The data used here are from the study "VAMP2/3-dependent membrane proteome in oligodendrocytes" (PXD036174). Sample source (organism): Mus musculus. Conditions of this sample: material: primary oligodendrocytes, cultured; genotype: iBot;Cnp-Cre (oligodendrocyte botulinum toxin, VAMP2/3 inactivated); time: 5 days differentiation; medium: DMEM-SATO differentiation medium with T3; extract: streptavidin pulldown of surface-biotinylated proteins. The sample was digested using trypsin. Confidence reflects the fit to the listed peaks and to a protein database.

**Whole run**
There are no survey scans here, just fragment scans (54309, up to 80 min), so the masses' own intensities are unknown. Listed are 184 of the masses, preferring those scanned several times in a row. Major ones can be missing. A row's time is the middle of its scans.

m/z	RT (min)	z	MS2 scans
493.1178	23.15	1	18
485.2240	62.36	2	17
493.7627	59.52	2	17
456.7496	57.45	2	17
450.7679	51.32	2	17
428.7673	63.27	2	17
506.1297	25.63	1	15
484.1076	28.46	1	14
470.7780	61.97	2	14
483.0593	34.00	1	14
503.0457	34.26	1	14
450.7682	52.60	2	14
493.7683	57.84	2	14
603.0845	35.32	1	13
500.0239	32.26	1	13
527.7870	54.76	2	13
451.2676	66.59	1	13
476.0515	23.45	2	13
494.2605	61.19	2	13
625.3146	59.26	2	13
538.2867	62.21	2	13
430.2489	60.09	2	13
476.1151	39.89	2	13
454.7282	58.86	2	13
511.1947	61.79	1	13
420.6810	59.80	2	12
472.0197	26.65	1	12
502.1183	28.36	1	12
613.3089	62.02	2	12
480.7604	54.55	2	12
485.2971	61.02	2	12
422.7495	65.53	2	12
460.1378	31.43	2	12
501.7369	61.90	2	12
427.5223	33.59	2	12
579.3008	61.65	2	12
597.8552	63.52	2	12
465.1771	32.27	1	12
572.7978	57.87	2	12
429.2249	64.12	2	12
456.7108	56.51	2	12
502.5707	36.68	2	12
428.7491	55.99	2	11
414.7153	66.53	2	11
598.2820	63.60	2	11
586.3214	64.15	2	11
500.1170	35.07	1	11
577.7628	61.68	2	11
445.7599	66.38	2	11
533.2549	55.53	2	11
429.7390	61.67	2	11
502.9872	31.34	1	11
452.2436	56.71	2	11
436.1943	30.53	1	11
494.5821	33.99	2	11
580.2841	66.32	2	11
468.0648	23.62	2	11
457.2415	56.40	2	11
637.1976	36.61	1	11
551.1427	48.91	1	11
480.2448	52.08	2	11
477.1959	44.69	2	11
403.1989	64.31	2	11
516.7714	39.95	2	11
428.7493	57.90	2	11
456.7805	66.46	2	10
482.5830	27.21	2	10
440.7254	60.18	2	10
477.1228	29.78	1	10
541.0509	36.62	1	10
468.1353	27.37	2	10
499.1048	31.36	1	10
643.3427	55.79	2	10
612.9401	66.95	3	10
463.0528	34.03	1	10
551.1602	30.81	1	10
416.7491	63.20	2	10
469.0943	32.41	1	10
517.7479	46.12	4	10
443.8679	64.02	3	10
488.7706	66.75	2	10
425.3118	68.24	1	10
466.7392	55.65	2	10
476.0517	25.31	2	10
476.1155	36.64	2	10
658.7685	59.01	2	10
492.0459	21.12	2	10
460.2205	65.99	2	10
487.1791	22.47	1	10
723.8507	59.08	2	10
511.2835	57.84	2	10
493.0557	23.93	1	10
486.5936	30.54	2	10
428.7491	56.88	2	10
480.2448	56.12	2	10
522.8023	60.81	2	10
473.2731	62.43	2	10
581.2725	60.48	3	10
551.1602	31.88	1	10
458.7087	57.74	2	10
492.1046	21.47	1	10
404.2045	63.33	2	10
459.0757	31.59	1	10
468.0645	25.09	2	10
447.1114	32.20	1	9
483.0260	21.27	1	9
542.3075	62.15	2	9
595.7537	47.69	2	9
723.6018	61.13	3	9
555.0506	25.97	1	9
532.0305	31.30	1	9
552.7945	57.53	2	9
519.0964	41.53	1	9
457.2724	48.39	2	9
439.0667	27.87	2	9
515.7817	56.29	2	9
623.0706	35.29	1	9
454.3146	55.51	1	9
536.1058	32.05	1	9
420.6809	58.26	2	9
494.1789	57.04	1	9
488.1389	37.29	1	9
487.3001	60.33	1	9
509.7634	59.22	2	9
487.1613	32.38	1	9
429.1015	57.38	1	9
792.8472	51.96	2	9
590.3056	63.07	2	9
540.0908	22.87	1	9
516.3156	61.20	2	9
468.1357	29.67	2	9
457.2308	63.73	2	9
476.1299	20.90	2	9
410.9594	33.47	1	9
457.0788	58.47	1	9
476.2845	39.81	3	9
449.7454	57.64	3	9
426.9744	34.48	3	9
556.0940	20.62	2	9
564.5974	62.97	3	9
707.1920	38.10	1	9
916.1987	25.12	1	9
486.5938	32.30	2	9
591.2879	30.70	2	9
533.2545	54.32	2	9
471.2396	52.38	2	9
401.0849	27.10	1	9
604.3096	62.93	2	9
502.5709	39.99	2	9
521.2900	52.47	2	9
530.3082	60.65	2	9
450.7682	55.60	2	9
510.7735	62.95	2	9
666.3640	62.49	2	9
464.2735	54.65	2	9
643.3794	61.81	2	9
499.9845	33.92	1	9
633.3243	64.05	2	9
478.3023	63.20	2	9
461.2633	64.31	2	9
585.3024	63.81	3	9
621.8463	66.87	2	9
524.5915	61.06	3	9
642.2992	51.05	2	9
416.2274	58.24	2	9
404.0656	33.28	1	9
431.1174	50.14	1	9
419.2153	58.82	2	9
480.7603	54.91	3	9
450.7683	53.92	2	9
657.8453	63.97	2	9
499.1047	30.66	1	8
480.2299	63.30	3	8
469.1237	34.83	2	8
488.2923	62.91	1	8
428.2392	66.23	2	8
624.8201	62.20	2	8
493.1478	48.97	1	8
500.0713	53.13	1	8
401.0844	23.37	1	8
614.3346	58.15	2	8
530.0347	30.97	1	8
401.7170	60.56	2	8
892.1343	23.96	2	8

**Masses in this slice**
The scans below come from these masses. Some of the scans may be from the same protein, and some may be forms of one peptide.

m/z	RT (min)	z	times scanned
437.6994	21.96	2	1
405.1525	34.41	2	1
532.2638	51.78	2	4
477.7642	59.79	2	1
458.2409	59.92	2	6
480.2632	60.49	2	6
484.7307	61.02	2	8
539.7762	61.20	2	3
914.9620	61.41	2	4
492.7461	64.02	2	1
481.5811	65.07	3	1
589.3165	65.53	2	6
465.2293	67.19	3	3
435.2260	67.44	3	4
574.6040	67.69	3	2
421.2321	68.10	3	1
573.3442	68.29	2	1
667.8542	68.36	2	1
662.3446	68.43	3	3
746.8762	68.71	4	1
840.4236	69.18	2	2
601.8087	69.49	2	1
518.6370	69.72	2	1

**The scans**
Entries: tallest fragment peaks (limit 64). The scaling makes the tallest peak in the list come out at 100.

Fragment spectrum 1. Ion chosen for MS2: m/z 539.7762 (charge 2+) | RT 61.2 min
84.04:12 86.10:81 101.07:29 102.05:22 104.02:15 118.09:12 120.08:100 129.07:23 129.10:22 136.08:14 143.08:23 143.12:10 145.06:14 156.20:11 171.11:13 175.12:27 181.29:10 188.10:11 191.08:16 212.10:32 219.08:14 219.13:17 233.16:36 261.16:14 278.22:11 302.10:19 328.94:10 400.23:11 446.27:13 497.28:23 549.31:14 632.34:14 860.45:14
Best candidate: FLADDALNTV (98%)
Marked peaks:
118.09 y1
219.13 y2
446.27 y4
632.34 y6
261.16 b2
233.16 a2
302.10 int(ADD)
86.10 L/I immonium
120.08 F immonium

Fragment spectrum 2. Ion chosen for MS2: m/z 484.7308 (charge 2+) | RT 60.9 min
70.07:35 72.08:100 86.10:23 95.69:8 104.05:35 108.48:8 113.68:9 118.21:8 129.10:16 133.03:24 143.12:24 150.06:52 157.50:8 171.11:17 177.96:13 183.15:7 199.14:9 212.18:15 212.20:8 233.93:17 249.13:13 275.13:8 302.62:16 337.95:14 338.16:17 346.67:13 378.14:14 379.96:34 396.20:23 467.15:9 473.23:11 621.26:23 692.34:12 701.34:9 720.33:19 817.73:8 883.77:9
Best candidate: (pyro)-QEHKDVVM (99%)
Marked peaks:
150.06 y1
249.13 y2
378.14 b3
621.26 b5
720.33 b6
302.62 b5-NH3²⁺
692.34 a6
72.08 V immonium
104.05 M immonium

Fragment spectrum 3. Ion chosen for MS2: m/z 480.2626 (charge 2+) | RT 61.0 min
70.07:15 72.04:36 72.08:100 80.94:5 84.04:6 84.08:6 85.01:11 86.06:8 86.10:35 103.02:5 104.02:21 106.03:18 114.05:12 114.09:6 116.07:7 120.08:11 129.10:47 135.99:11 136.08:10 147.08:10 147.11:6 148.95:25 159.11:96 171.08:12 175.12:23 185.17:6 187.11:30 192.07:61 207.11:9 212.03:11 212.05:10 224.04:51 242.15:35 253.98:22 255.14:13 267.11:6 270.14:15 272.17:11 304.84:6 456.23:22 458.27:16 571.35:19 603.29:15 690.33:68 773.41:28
Best candidate: SVSDLSVPR (99%)
Marked peaks:
175.12 y1
272.17 y2
458.27 y4
571.35 y5
773.41 y7
187.11 b2
255.14 y2-NH3
159.11 a2
70.07 P immonium
72.08 V immonium
86.10 L/I immonium

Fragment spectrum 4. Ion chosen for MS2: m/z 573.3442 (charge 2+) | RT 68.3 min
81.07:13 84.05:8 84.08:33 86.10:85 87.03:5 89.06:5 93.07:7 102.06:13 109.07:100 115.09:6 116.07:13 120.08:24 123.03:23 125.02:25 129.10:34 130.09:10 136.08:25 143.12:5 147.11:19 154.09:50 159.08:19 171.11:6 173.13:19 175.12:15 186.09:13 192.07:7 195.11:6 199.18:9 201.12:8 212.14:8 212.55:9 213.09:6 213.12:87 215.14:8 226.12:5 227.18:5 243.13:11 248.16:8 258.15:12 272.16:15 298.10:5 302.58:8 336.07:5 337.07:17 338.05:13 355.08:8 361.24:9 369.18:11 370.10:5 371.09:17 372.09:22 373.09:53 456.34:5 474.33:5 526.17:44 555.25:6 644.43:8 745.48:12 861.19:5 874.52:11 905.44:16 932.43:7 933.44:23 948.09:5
Best candidate: TGLETAVLLTK (99%)
Marked peaks:
147.11 y1
248.16 y2
361.24 y3
474.33 y4
644.43 y6
745.48 y7
874.52 y8
159.08 b2
272.16 b3
129.10 y1-H2O
130.09 y1-NH3
84.05 E-H2O immonium
84.08 K-NH3 immonium
86.10 L/I immonium
102.06 E immonium

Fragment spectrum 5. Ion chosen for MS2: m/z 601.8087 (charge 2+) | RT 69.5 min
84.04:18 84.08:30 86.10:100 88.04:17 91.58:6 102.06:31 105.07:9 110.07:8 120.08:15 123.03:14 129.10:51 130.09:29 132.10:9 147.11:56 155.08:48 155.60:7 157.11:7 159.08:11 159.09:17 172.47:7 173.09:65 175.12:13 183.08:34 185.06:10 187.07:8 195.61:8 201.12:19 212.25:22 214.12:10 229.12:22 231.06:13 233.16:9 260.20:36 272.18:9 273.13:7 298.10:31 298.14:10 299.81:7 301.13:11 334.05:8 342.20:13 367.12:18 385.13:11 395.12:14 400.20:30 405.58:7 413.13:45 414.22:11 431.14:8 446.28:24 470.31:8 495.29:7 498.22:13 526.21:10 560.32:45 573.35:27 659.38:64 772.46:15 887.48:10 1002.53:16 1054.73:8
Best candidate: EADDIVNWLK (99%)
Marked peaks:
147.11 y1
260.20 y2
446.28 y3
560.32 y4
659.38 y5
772.46 y6
887.48 y7
1002.53 y8
431.14 b4
129.10 y1-H2O
130.09 y1-NH3
183.08 b2-H2O
298.10 b3-H2O
413.13 b4-H2O
526.21 b5-H2O
102.06 a1
173.09 a2
159.08 int(AD-CO)
187.07 int(AD)
201.12 int(DI-CO)
214.12 int(VN)
229.12 int(DI)
231.06 int(DD)
273.13 int(NW-CO)
301.13 int(NW)
400.20 int(VNW)
84.04 E-H2O immonium
84.08 K-NH3 immonium
86.10 L/I immonium
88.04 D immonium
159.09 W immonium

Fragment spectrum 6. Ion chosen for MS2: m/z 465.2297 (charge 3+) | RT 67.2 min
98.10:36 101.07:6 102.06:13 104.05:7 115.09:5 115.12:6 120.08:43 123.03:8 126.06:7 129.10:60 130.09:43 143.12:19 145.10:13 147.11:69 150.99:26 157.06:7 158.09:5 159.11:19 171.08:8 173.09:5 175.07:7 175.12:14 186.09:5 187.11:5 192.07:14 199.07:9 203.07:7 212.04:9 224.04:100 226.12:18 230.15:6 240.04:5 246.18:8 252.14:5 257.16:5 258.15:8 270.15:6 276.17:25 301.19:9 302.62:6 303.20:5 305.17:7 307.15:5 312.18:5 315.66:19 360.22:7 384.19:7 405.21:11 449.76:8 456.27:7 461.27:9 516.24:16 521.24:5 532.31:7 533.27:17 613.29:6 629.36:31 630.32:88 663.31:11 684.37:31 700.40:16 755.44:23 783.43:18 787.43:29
Best candidate: SDKANFTPQETR (99%)
Marked peaks:
175.12 y1
276.17 y2
405.21 y3
533.27 y4
630.32 y5
315.66 y5²⁺
203.07 b2
516.24 b5
663.31 b6
158.09 y1-NH3
613.29 y5-NH3
307.15 y5-NH3²⁺
384.19 b4-H2O
175.07 a2
101.07 Q immonium
102.06 E immonium
120.08 F immonium

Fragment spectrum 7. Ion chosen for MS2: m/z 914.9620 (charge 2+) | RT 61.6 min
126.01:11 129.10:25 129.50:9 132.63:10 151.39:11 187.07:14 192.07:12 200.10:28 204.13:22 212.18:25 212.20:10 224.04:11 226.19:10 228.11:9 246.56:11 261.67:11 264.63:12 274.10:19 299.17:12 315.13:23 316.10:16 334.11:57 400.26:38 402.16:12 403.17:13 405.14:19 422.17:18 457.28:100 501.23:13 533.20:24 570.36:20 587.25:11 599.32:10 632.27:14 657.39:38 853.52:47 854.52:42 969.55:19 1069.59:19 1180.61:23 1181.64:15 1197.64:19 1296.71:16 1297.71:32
Best candidate: MSDAQVQTDPVSIGPVGK (99%)
Marked peaks:
204.13 y2
400.26 y4
457.28 y5
570.36 y6
657.39 y7
853.52 y9
1069.59 y11
1197.64 y12
599.32 y12²⁺
1296.71 y13
334.11 b3
405.14 b4
533.20 b5
632.27 b6
129.10 y1-H2O
1180.61 y12-NH3
316.10 b3-H2O
187.07 int(DA)
200.10 int(AQ)
274.10 int(SDA)
299.17 int(AQV)
315.13 int(DAQ)
402.16 int(SDAQ)

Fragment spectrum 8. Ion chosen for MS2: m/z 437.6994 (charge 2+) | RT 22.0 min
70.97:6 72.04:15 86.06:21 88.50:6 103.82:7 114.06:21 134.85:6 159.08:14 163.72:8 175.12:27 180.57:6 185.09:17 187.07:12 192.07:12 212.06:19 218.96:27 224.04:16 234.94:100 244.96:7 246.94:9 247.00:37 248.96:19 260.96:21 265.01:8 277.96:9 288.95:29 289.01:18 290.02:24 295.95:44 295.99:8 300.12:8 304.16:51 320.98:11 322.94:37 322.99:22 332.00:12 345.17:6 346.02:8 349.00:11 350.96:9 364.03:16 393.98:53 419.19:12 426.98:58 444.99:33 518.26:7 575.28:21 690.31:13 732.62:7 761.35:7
Best candidate: (ac)-AADGVDER (99%)
Marked peaks:
175.12 y1
304.16 y2
419.19 y3
518.26 y4
575.28 y5
690.31 y6
761.35 y7
114.06 b1
185.09 b2
300.12 b3
86.06 a1

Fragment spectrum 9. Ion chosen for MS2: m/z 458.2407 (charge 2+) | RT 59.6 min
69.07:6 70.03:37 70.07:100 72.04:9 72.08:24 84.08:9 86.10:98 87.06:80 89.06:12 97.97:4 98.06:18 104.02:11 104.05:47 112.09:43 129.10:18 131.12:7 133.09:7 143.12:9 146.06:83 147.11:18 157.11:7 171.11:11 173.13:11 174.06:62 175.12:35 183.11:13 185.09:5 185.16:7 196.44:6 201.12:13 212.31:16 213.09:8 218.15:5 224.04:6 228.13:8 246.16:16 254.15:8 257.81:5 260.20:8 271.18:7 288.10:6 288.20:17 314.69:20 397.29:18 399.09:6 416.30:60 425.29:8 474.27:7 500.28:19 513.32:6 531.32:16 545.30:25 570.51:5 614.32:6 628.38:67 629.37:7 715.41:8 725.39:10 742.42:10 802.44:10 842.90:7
Best candidate: (ac)-MNPDLRK (98%)
Marked peaks:
147.11 y1
416.30 y3
531.32 y4
628.38 y5
314.69 y5²⁺
742.42 y6
174.06 b1
288.10 b2
129.10 y1-H2O
513.32 y4-H2O
725.39 y6-NH3
146.06 a1
185.09 int(PD-CO)
213.09 int(PD)
70.07 P immonium
84.08 K-NH3 immonium
86.10 L/I immonium
87.06 N immonium
104.05 M immonium
112.09 R-NH3 immonium
Likely interfering peptide: ISAVAVAER (2+, m/z 458.27): y1 175.12, b2 201.12, y4 474.27, y5 545.30, y7 715.41, y8 802.44

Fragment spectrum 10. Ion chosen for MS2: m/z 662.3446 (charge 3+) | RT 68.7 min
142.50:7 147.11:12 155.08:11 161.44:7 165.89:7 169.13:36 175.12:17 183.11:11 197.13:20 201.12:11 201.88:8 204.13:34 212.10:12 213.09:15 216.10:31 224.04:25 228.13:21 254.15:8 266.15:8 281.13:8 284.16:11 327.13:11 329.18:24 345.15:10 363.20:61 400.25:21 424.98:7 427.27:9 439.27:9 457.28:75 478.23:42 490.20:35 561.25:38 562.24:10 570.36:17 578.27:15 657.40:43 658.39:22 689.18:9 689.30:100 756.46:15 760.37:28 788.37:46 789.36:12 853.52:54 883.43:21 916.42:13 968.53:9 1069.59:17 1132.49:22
Against scan 7, this peptide measures about 156.10 Da heavier. The peaks in common include that scan's y2, y4, y5, y6, y7, y9 and y11. Shifted by that mass: that scan's b3 to 490.20 (b4 here), b4 to 561.25 (b5 here), b5 to 689.30 (b6 here), b6 to 788.37 (b7 here).
Best candidate: RMSDAQVQTDPVSIGPVGK (99%)
Marked peaks:
147.11 y1
204.13 y2
400.25 y4
457.28 y5
570.36 y6
657.40 y7
756.46 y8
853.52 y9
427.27 y9²⁺
968.53 y10
1069.59 y11
490.20 b4
561.25 b5
281.13 b5²⁺
689.30 b6
345.15 b6²⁺
788.37 b7
916.42 b8
1132.49 b10
155.08 int(GP)
169.13 int(PV-CO)
183.11 int(SI-H2O)
197.13 int(PV)
201.12 int(SI)
213.09 int(DP)
228.13 int(QV)
254.15 int(GPV)
266.15 int(PVS-H2O)
284.16 int(PVS)
329.18 int(VQT)

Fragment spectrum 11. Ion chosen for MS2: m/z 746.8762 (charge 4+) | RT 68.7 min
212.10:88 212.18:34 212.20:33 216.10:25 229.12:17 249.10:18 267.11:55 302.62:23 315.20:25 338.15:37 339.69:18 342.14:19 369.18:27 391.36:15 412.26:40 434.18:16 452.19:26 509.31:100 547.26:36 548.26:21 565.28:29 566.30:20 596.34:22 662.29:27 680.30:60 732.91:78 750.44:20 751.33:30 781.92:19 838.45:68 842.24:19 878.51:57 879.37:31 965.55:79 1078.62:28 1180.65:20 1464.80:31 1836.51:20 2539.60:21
Best candidate: EHANIDAQSGSQAPNPSTTISPGKSPPPAK (99%)
Marked peaks:
315.20 y3
412.26 y4
509.31 y5
596.34 y6
878.51 y9
965.55 y10
1078.62 y11
1464.80 y15
732.91 y15²⁺
838.45 y17²⁺
267.11 b2
338.15 b3
452.19 b4
565.28 b5
680.30 b6
751.33 b7
249.10 b2-H2O
434.18 b4-H2O
547.26 b5-H2O
662.29 b6-H2O
212.10 int(PN)
216.10 int(QS)
229.12 int(ID)

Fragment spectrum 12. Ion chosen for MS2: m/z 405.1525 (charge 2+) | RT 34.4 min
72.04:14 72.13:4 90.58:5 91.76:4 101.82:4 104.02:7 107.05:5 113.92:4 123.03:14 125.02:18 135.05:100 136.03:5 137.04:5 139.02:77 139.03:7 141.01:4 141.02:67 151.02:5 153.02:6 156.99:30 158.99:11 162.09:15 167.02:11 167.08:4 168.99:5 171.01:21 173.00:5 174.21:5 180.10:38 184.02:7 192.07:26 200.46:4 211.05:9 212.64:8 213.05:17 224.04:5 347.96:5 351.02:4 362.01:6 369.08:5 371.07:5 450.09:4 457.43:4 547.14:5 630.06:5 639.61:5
Best candidate: no confident match

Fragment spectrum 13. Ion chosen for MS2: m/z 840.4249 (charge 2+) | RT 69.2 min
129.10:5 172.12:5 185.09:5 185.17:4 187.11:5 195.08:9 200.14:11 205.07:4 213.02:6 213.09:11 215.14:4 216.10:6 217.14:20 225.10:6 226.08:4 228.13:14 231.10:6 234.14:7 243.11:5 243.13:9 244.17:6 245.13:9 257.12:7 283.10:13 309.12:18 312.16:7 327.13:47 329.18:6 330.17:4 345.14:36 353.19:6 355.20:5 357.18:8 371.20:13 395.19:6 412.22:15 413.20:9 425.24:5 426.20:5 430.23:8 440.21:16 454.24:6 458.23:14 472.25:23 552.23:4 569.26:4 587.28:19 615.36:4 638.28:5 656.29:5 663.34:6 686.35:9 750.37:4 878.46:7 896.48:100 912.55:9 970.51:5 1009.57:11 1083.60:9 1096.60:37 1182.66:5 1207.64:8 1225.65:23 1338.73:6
Best candidate: EKAEEVLMQSEMKK (90%)
Marked peaks:
750.37 y6
329.18 b3
458.23 b4
587.28 b5
686.35 b6
129.10 y1-H2O
312.16 b3-NH3
440.21 b4-H2O
569.26 b5-H2O
430.23 a4

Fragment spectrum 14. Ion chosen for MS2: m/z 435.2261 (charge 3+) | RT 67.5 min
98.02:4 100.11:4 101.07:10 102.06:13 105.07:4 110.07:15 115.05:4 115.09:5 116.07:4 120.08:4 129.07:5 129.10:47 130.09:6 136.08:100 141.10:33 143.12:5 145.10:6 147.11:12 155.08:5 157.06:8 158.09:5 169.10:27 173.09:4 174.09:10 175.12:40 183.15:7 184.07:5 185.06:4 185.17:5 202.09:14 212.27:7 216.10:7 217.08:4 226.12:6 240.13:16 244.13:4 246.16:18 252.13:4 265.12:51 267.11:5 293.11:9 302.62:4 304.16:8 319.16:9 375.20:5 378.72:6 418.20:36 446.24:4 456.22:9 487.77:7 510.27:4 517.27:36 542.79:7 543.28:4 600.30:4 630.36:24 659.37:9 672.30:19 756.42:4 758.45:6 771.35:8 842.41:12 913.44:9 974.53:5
Best candidate: NSQTDKLVNER (99%)
Marked peaks:
175.12 y1
304.16 y2
418.20 y3
517.27 y4
630.36 y5
758.45 y6
974.53 y8
487.77 y8²⁺
158.09 y1-NH3
542.79 y9-H2O²⁺
543.28 y9-NH3²⁺
184.07 b2-H2O
185.06 b2-NH3
174.09 a2
101.07 Q immonium
102.06 E immonium

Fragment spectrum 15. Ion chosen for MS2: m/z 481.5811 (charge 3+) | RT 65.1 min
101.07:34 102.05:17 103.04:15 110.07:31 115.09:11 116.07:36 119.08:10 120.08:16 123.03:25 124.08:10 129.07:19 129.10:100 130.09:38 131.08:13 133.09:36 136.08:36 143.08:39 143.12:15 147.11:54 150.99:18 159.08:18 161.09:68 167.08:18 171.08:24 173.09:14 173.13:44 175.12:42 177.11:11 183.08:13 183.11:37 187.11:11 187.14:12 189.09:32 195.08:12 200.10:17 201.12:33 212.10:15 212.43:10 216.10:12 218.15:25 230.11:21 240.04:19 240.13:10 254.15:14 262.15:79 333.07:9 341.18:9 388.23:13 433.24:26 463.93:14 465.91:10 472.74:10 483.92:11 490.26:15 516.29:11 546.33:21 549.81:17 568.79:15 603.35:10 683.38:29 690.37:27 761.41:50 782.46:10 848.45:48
Best candidate: TSTQENVHLSQAK (99%)
Marked peaks:
147.11 y1
218.15 y2
433.24 y4
546.33 y5
683.38 y6
782.46 y7
189.09 b2
129.10 y1-H2O
130.09 y1-NH3
201.12 y2-NH3
568.79 y10-NH3²⁺
171.08 b2-H2O
161.09 a2
101.07 Q immonium
102.05 E immonium
110.07 H immonium
Likely interfering peptide: ISASLLDSR (2+, m/z 481.27): y1 175.12, y2 262.15, y4 490.26, y6 690.37, y7 761.41, y8 848.45

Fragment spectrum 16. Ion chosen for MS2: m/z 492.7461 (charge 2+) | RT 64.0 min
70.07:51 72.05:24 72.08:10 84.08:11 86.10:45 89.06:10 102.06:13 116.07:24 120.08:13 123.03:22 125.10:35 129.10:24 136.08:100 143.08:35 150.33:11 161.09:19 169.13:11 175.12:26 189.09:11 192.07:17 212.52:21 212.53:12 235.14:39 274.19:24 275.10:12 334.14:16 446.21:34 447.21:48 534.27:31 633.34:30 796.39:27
Best candidate: STYVMEVR (99%)
Marked peaks:
175.12 y1
274.19 y2
534.27 y4
633.34 y5
796.39 y6
189.09 b2
334.14 b3-H2O
161.09 a2
72.08 V immonium
102.06 E immonium
136.08 Y immonium

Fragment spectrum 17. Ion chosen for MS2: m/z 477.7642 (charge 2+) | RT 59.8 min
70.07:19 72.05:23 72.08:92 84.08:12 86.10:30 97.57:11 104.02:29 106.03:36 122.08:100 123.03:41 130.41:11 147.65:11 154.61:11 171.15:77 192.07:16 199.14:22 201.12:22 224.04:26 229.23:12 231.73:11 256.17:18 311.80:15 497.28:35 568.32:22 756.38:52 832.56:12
Best candidate: VVGMAPGAPR (90%)
Marked peaks:
497.28 y5
568.32 y6
756.38 y8
199.14 b2
256.17 b3
171.15 a2
70.07 P immonium
72.08 V immonium

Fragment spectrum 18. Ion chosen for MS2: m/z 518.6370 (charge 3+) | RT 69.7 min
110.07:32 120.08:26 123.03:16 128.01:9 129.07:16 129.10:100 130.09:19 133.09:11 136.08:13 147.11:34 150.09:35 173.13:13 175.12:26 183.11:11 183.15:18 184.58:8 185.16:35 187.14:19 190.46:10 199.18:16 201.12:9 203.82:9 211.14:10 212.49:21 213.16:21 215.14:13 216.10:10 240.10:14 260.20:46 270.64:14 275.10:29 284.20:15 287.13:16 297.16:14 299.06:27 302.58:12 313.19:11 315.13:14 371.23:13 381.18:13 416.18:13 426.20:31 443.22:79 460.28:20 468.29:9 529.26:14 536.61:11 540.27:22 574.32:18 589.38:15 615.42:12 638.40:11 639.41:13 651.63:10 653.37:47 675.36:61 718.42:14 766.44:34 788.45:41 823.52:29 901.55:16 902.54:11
Best candidate: KGEQPLLLTNAELK (99%)
Marked peaks:
147.11 y1
260.20 y2
460.28 y4
574.32 y5
675.36 y6
788.45 y7
901.55 y8
443.22 b4
540.27 b5
270.64 b5²⁺
653.37 b6
766.44 b7
129.10 y1-H2O
130.09 y1-NH3
371.23 y3-H2O
297.16 b3-H2O
426.20 b4-NH3
287.13 int(TNA)
315.13 int(GEQ)
416.18 int(TNAE)

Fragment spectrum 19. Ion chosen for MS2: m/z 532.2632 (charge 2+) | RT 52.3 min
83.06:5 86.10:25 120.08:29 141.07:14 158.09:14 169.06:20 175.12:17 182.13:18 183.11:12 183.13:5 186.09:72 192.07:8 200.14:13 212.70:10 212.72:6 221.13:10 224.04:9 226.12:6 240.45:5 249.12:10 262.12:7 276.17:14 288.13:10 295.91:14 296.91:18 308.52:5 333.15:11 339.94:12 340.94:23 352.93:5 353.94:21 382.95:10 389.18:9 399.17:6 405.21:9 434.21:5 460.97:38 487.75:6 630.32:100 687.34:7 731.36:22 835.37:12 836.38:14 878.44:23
Relative to scan 6, this peptide measures about 330.16 Da lighter. Recurring here: scan 6's y1, y2, y3 and y5. Moved by the same mass: that scan's b5 to 186.09 (b2 here), b6 to 333.15 (b3 here).
Best candidate: ANFTPQETR (99%)
Marked peaks:
175.12 y1
276.17 y2
405.21 y3
630.32 y5
731.36 y6
878.44 y7
186.09 b2
333.15 b3
169.06 b2-NH3
158.09 a2
221.13 int(FT-CO)
226.12 int(PQ)
249.12 int(FT)
262.12 int(NF)
120.08 F immonium

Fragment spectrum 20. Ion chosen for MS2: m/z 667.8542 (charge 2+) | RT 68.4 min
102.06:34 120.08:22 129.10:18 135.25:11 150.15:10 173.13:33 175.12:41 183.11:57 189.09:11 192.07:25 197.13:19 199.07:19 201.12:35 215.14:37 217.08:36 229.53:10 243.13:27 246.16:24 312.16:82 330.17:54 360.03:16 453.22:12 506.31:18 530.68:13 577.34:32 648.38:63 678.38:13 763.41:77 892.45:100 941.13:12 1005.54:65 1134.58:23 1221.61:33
Best candidate: ISEIEDAAFLAR (99%)
Marked peaks:
175.12 y1
246.16 y2
506.31 y4
577.34 y5
648.38 y6
763.41 y7
892.45 y8
1005.54 y9
1134.58 y10
1221.61 y11
201.12 b2
330.17 b3
183.11 b2-H2O
312.16 b3-H2O
173.13 a2
189.09 int(SE-CO)
199.07 int(SE-H2O)
215.14 int(EI-CO)
217.08 int(SE)
243.13 int(EI)
102.06 E immonium
120.08 F immonium

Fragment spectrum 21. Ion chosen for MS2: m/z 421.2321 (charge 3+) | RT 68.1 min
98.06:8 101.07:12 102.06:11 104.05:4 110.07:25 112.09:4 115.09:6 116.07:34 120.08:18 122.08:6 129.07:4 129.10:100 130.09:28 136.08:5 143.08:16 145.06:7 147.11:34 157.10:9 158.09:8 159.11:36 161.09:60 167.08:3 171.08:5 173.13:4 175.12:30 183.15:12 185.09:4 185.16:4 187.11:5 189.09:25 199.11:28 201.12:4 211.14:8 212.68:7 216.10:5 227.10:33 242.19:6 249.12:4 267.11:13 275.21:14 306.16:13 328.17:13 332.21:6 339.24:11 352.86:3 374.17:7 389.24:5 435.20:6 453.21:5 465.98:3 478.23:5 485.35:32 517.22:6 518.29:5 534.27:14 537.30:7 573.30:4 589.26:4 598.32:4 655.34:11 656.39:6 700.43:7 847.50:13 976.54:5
Best candidate: TSPEFSQPLKK (99%)
Marked peaks:
147.11 y1
275.21 y2
485.35 y4
700.43 y6
847.50 y7
976.54 y8
537.30 y9²⁺
189.09 b2
129.10 y1-H2O
130.09 y1-NH3
171.08 b2-H2O
161.09 a2
339.24 int(PLK)
374.17 int(PEF)
589.26 int(PEFSQ)
101.07 Q immonium
102.06 E immonium
120.08 F immonium

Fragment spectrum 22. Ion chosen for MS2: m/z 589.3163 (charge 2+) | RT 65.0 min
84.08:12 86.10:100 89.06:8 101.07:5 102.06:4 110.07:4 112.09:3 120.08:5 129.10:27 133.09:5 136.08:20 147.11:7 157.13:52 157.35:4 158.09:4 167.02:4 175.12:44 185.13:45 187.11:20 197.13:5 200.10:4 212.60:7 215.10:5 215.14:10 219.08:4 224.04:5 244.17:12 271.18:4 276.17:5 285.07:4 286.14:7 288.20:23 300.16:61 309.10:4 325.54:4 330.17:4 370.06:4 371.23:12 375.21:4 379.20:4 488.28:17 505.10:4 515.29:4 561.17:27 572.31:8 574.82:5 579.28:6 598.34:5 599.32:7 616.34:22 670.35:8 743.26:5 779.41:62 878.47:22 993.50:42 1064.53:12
Best candidate: LADVYQAELR (99%)
Marked peaks:
175.12 y1
288.20 y2
488.28 y4
616.34 y5
779.41 y6
878.47 y7
993.50 y8
1064.53 y9
185.13 b2
300.16 b3
158.09 y1-NH3
271.18 y2-NH3
598.34 y5-H2O
599.32 y5-NH3
157.13 a2
187.11 int(DV-CO)
200.10 int(QA)
215.10 int(DV)
286.14 int(ADV)
86.10 L/I immonium
101.07 Q immonium
102.06 E immonium
112.09 R-NH3 immonium
136.08 Y immonium

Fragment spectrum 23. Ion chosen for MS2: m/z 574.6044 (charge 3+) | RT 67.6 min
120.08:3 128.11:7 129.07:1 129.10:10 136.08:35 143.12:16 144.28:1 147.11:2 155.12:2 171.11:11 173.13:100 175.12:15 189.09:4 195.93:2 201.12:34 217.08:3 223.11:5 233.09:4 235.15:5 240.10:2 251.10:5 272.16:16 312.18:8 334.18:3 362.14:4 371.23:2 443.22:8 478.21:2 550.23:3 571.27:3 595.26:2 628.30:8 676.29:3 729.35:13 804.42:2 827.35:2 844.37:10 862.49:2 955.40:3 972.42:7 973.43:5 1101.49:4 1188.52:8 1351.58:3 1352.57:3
Best candidate: TVAVYSEQDTGQMHR (99%)
Marked peaks:
175.12 y1
312.18 y2
443.22 y3
571.27 y4
628.30 y5
729.35 y6
844.37 y7
972.42 y8
1101.49 y9
1188.52 y10
1351.58 y11
676.29 y11²⁺
201.12 b2
272.16 b3
371.23 b4
827.35 y7-NH3
955.40 y8-NH3
478.21 y8-NH3²⁺
173.13 a2
143.12 int(VA-CO)
171.11 int(VA)
189.09 int(SE-CO)
217.08 int(SE)
223.11 int(YS-CO)
233.09 int(YS-H2O)
251.10 int(YS)
334.18 int(AVY)
136.08 Y immonium

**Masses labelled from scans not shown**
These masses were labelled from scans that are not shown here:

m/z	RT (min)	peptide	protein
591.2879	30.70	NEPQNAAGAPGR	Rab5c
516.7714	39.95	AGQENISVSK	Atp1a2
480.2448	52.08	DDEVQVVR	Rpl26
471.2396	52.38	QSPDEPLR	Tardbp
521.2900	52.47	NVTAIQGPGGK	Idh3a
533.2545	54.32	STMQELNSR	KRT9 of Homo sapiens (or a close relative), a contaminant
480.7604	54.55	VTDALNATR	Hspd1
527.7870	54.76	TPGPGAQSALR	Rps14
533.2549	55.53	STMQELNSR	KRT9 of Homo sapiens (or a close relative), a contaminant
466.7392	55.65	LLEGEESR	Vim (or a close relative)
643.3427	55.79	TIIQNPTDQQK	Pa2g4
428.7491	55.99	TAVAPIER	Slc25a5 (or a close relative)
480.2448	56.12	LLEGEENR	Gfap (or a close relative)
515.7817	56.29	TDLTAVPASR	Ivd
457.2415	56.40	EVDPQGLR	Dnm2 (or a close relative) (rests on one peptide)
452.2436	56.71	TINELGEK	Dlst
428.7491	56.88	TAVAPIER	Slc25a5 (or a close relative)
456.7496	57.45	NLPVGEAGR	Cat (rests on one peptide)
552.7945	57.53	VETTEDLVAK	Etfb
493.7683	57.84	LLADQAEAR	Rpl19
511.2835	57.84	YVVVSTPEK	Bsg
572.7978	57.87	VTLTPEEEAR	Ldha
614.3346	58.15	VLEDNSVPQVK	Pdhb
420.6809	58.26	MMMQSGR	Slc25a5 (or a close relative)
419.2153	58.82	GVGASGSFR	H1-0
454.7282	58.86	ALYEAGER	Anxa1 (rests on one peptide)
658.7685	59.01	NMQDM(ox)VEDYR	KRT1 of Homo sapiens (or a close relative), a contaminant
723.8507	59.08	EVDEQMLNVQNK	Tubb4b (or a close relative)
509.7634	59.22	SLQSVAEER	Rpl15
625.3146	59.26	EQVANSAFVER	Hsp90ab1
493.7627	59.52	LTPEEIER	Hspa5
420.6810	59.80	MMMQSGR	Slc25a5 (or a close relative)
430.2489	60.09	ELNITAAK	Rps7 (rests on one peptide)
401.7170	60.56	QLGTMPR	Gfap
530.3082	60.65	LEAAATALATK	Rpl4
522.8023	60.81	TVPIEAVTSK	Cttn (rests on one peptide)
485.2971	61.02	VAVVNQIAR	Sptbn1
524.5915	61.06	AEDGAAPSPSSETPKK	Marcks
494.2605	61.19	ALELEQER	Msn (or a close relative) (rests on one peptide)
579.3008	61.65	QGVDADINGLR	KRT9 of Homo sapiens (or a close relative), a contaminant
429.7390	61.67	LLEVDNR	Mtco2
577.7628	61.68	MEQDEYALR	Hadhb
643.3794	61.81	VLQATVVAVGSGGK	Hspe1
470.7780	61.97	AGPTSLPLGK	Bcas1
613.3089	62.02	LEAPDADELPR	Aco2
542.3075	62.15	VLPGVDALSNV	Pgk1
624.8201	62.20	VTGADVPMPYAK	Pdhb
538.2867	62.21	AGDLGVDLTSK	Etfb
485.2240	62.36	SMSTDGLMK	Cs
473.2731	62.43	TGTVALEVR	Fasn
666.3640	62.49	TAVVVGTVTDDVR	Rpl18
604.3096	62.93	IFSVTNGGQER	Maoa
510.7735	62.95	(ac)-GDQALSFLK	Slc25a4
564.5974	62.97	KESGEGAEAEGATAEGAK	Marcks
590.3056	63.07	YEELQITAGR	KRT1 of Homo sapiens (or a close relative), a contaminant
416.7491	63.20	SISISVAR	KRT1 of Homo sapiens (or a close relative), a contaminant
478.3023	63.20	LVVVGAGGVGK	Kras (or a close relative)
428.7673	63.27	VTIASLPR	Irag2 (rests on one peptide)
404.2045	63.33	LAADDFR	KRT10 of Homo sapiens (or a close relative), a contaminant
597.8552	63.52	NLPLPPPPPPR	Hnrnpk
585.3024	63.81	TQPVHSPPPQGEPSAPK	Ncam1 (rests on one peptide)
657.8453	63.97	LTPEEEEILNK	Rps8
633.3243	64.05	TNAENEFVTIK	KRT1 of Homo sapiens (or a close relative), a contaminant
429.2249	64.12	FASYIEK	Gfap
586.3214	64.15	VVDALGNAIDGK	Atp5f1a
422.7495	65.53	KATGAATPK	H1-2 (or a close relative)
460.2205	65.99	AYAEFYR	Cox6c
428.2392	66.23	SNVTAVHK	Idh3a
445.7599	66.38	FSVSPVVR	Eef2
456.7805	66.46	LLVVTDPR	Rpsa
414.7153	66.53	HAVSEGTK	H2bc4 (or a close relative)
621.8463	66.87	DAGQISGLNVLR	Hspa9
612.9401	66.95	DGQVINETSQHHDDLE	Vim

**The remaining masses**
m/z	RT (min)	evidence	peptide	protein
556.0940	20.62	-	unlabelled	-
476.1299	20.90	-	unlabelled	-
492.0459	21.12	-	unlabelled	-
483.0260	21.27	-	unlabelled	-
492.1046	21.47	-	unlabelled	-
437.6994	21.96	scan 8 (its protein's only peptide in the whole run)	(ac)-AADGVDER	Pip4p2 (rests on one peptide)
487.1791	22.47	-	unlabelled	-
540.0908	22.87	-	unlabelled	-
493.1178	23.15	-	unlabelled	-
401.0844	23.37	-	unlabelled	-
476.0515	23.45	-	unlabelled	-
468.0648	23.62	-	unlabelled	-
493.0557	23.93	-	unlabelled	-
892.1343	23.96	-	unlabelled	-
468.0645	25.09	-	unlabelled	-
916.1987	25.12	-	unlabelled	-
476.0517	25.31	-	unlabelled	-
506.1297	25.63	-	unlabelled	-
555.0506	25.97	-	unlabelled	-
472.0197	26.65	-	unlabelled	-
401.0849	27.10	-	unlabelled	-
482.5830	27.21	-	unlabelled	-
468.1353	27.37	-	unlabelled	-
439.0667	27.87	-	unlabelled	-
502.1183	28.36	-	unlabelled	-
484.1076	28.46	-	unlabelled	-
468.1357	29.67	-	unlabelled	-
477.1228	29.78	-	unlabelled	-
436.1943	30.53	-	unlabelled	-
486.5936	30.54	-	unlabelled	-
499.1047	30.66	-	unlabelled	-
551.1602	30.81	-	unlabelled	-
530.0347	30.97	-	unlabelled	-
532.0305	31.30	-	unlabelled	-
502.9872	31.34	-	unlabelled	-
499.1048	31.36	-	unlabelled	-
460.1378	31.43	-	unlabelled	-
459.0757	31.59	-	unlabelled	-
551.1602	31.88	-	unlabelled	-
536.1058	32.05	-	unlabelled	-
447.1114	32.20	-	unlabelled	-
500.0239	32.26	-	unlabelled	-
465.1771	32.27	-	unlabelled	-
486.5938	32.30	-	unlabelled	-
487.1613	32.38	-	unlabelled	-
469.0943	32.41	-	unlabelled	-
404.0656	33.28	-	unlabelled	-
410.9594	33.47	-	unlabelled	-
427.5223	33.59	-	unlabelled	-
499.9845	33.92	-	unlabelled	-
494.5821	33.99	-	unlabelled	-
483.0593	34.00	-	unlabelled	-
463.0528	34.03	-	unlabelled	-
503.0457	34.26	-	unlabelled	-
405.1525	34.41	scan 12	unlabelled	-
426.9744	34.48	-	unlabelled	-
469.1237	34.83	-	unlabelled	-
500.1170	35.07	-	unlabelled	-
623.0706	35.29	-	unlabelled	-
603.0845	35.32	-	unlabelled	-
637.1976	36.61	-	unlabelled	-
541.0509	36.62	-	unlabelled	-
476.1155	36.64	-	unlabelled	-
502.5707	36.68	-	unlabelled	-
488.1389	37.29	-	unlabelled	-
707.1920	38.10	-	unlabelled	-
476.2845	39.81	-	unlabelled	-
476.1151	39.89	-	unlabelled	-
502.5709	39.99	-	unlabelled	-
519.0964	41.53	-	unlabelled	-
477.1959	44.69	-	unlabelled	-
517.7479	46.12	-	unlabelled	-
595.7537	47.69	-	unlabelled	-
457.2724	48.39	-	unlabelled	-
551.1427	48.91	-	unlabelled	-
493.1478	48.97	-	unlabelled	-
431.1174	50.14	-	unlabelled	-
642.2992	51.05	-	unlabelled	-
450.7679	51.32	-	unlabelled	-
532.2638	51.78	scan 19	ANFTPQETR	Bcas1
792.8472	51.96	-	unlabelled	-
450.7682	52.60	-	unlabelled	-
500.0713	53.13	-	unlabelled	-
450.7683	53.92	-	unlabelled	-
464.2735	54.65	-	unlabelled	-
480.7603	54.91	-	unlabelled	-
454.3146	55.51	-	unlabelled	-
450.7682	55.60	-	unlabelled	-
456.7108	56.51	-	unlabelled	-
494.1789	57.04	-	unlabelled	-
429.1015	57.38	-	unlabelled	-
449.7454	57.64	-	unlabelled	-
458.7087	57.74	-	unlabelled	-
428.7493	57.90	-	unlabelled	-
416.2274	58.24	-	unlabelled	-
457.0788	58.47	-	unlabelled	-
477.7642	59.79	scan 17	VVGMAPGAPR	Tsc22d4
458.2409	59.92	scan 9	(ac)-MNPDLRK	Acox1
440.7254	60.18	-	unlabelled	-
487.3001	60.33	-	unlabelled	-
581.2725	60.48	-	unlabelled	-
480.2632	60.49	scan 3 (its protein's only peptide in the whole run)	SVSDLSVPR	Slc25a20 (rests on one peptide)
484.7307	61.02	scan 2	(pyro)-QEHKDVVM	Gfap
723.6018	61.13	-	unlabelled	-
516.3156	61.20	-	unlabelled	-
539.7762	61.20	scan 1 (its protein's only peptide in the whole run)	FLADDALNTV	Ddr1 (rests on one peptide)
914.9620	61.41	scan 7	MSDAQVQTDPVSIGPVGK	Bcas1
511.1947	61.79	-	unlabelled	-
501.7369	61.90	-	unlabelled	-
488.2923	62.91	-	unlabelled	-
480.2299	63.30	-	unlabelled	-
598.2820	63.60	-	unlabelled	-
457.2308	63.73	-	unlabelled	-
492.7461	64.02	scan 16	STYVMEVR	Ktn1
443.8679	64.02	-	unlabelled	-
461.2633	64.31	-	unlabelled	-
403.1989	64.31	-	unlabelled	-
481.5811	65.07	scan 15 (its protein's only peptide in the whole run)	TSTQENVHLSQAK	Mboat2 (rests on one peptide)
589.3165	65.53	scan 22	LADVYQAELR	Gfap
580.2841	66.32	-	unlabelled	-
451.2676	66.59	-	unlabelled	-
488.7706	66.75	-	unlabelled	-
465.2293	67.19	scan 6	SDKANFTPQETR	Bcas1
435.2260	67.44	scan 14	NSQTDKLVNER	Atp1a2
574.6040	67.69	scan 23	TVAVYSEQDTGQMHR	Pc
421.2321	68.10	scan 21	TSPEFSQPLKK	Tmx1
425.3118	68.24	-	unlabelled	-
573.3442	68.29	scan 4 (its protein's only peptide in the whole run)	TGLETAVLLTK	Gdpd2 (rests on one peptide)
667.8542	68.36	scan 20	ISEIEDAAFLAR	Erlin2 (or a close relative)
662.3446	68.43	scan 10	RMSDAQVQTDPVSIGPVGK	Bcas1
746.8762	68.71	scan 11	EHANIDAQSGSQAPNPSTTISPGKSPPPAK	Sirt2
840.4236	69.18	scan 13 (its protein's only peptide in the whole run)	EKAEEVLMQSEMKK	Caprin2 (rests on one peptide)
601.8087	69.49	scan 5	EADDIVNWLK	P4hb
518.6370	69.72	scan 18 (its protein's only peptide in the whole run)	KGEQPLLLTNAELK	Slc22a23 (rests on one peptide)

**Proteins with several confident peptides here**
- Scans 2 and 22: 2 peptides of Glial fibrillary acidic protein (Gfap, P03995). These scans cover residues 109-118 and 423-430 of its 430 residues.
- Scans 6, 7, 10 and 19: 4 peptides of Breast carcinoma-amplified sequence 1 homolog (Bcas1, Q80YN3). These scans cover residues 369-380 and 613-631 of its 633 residues.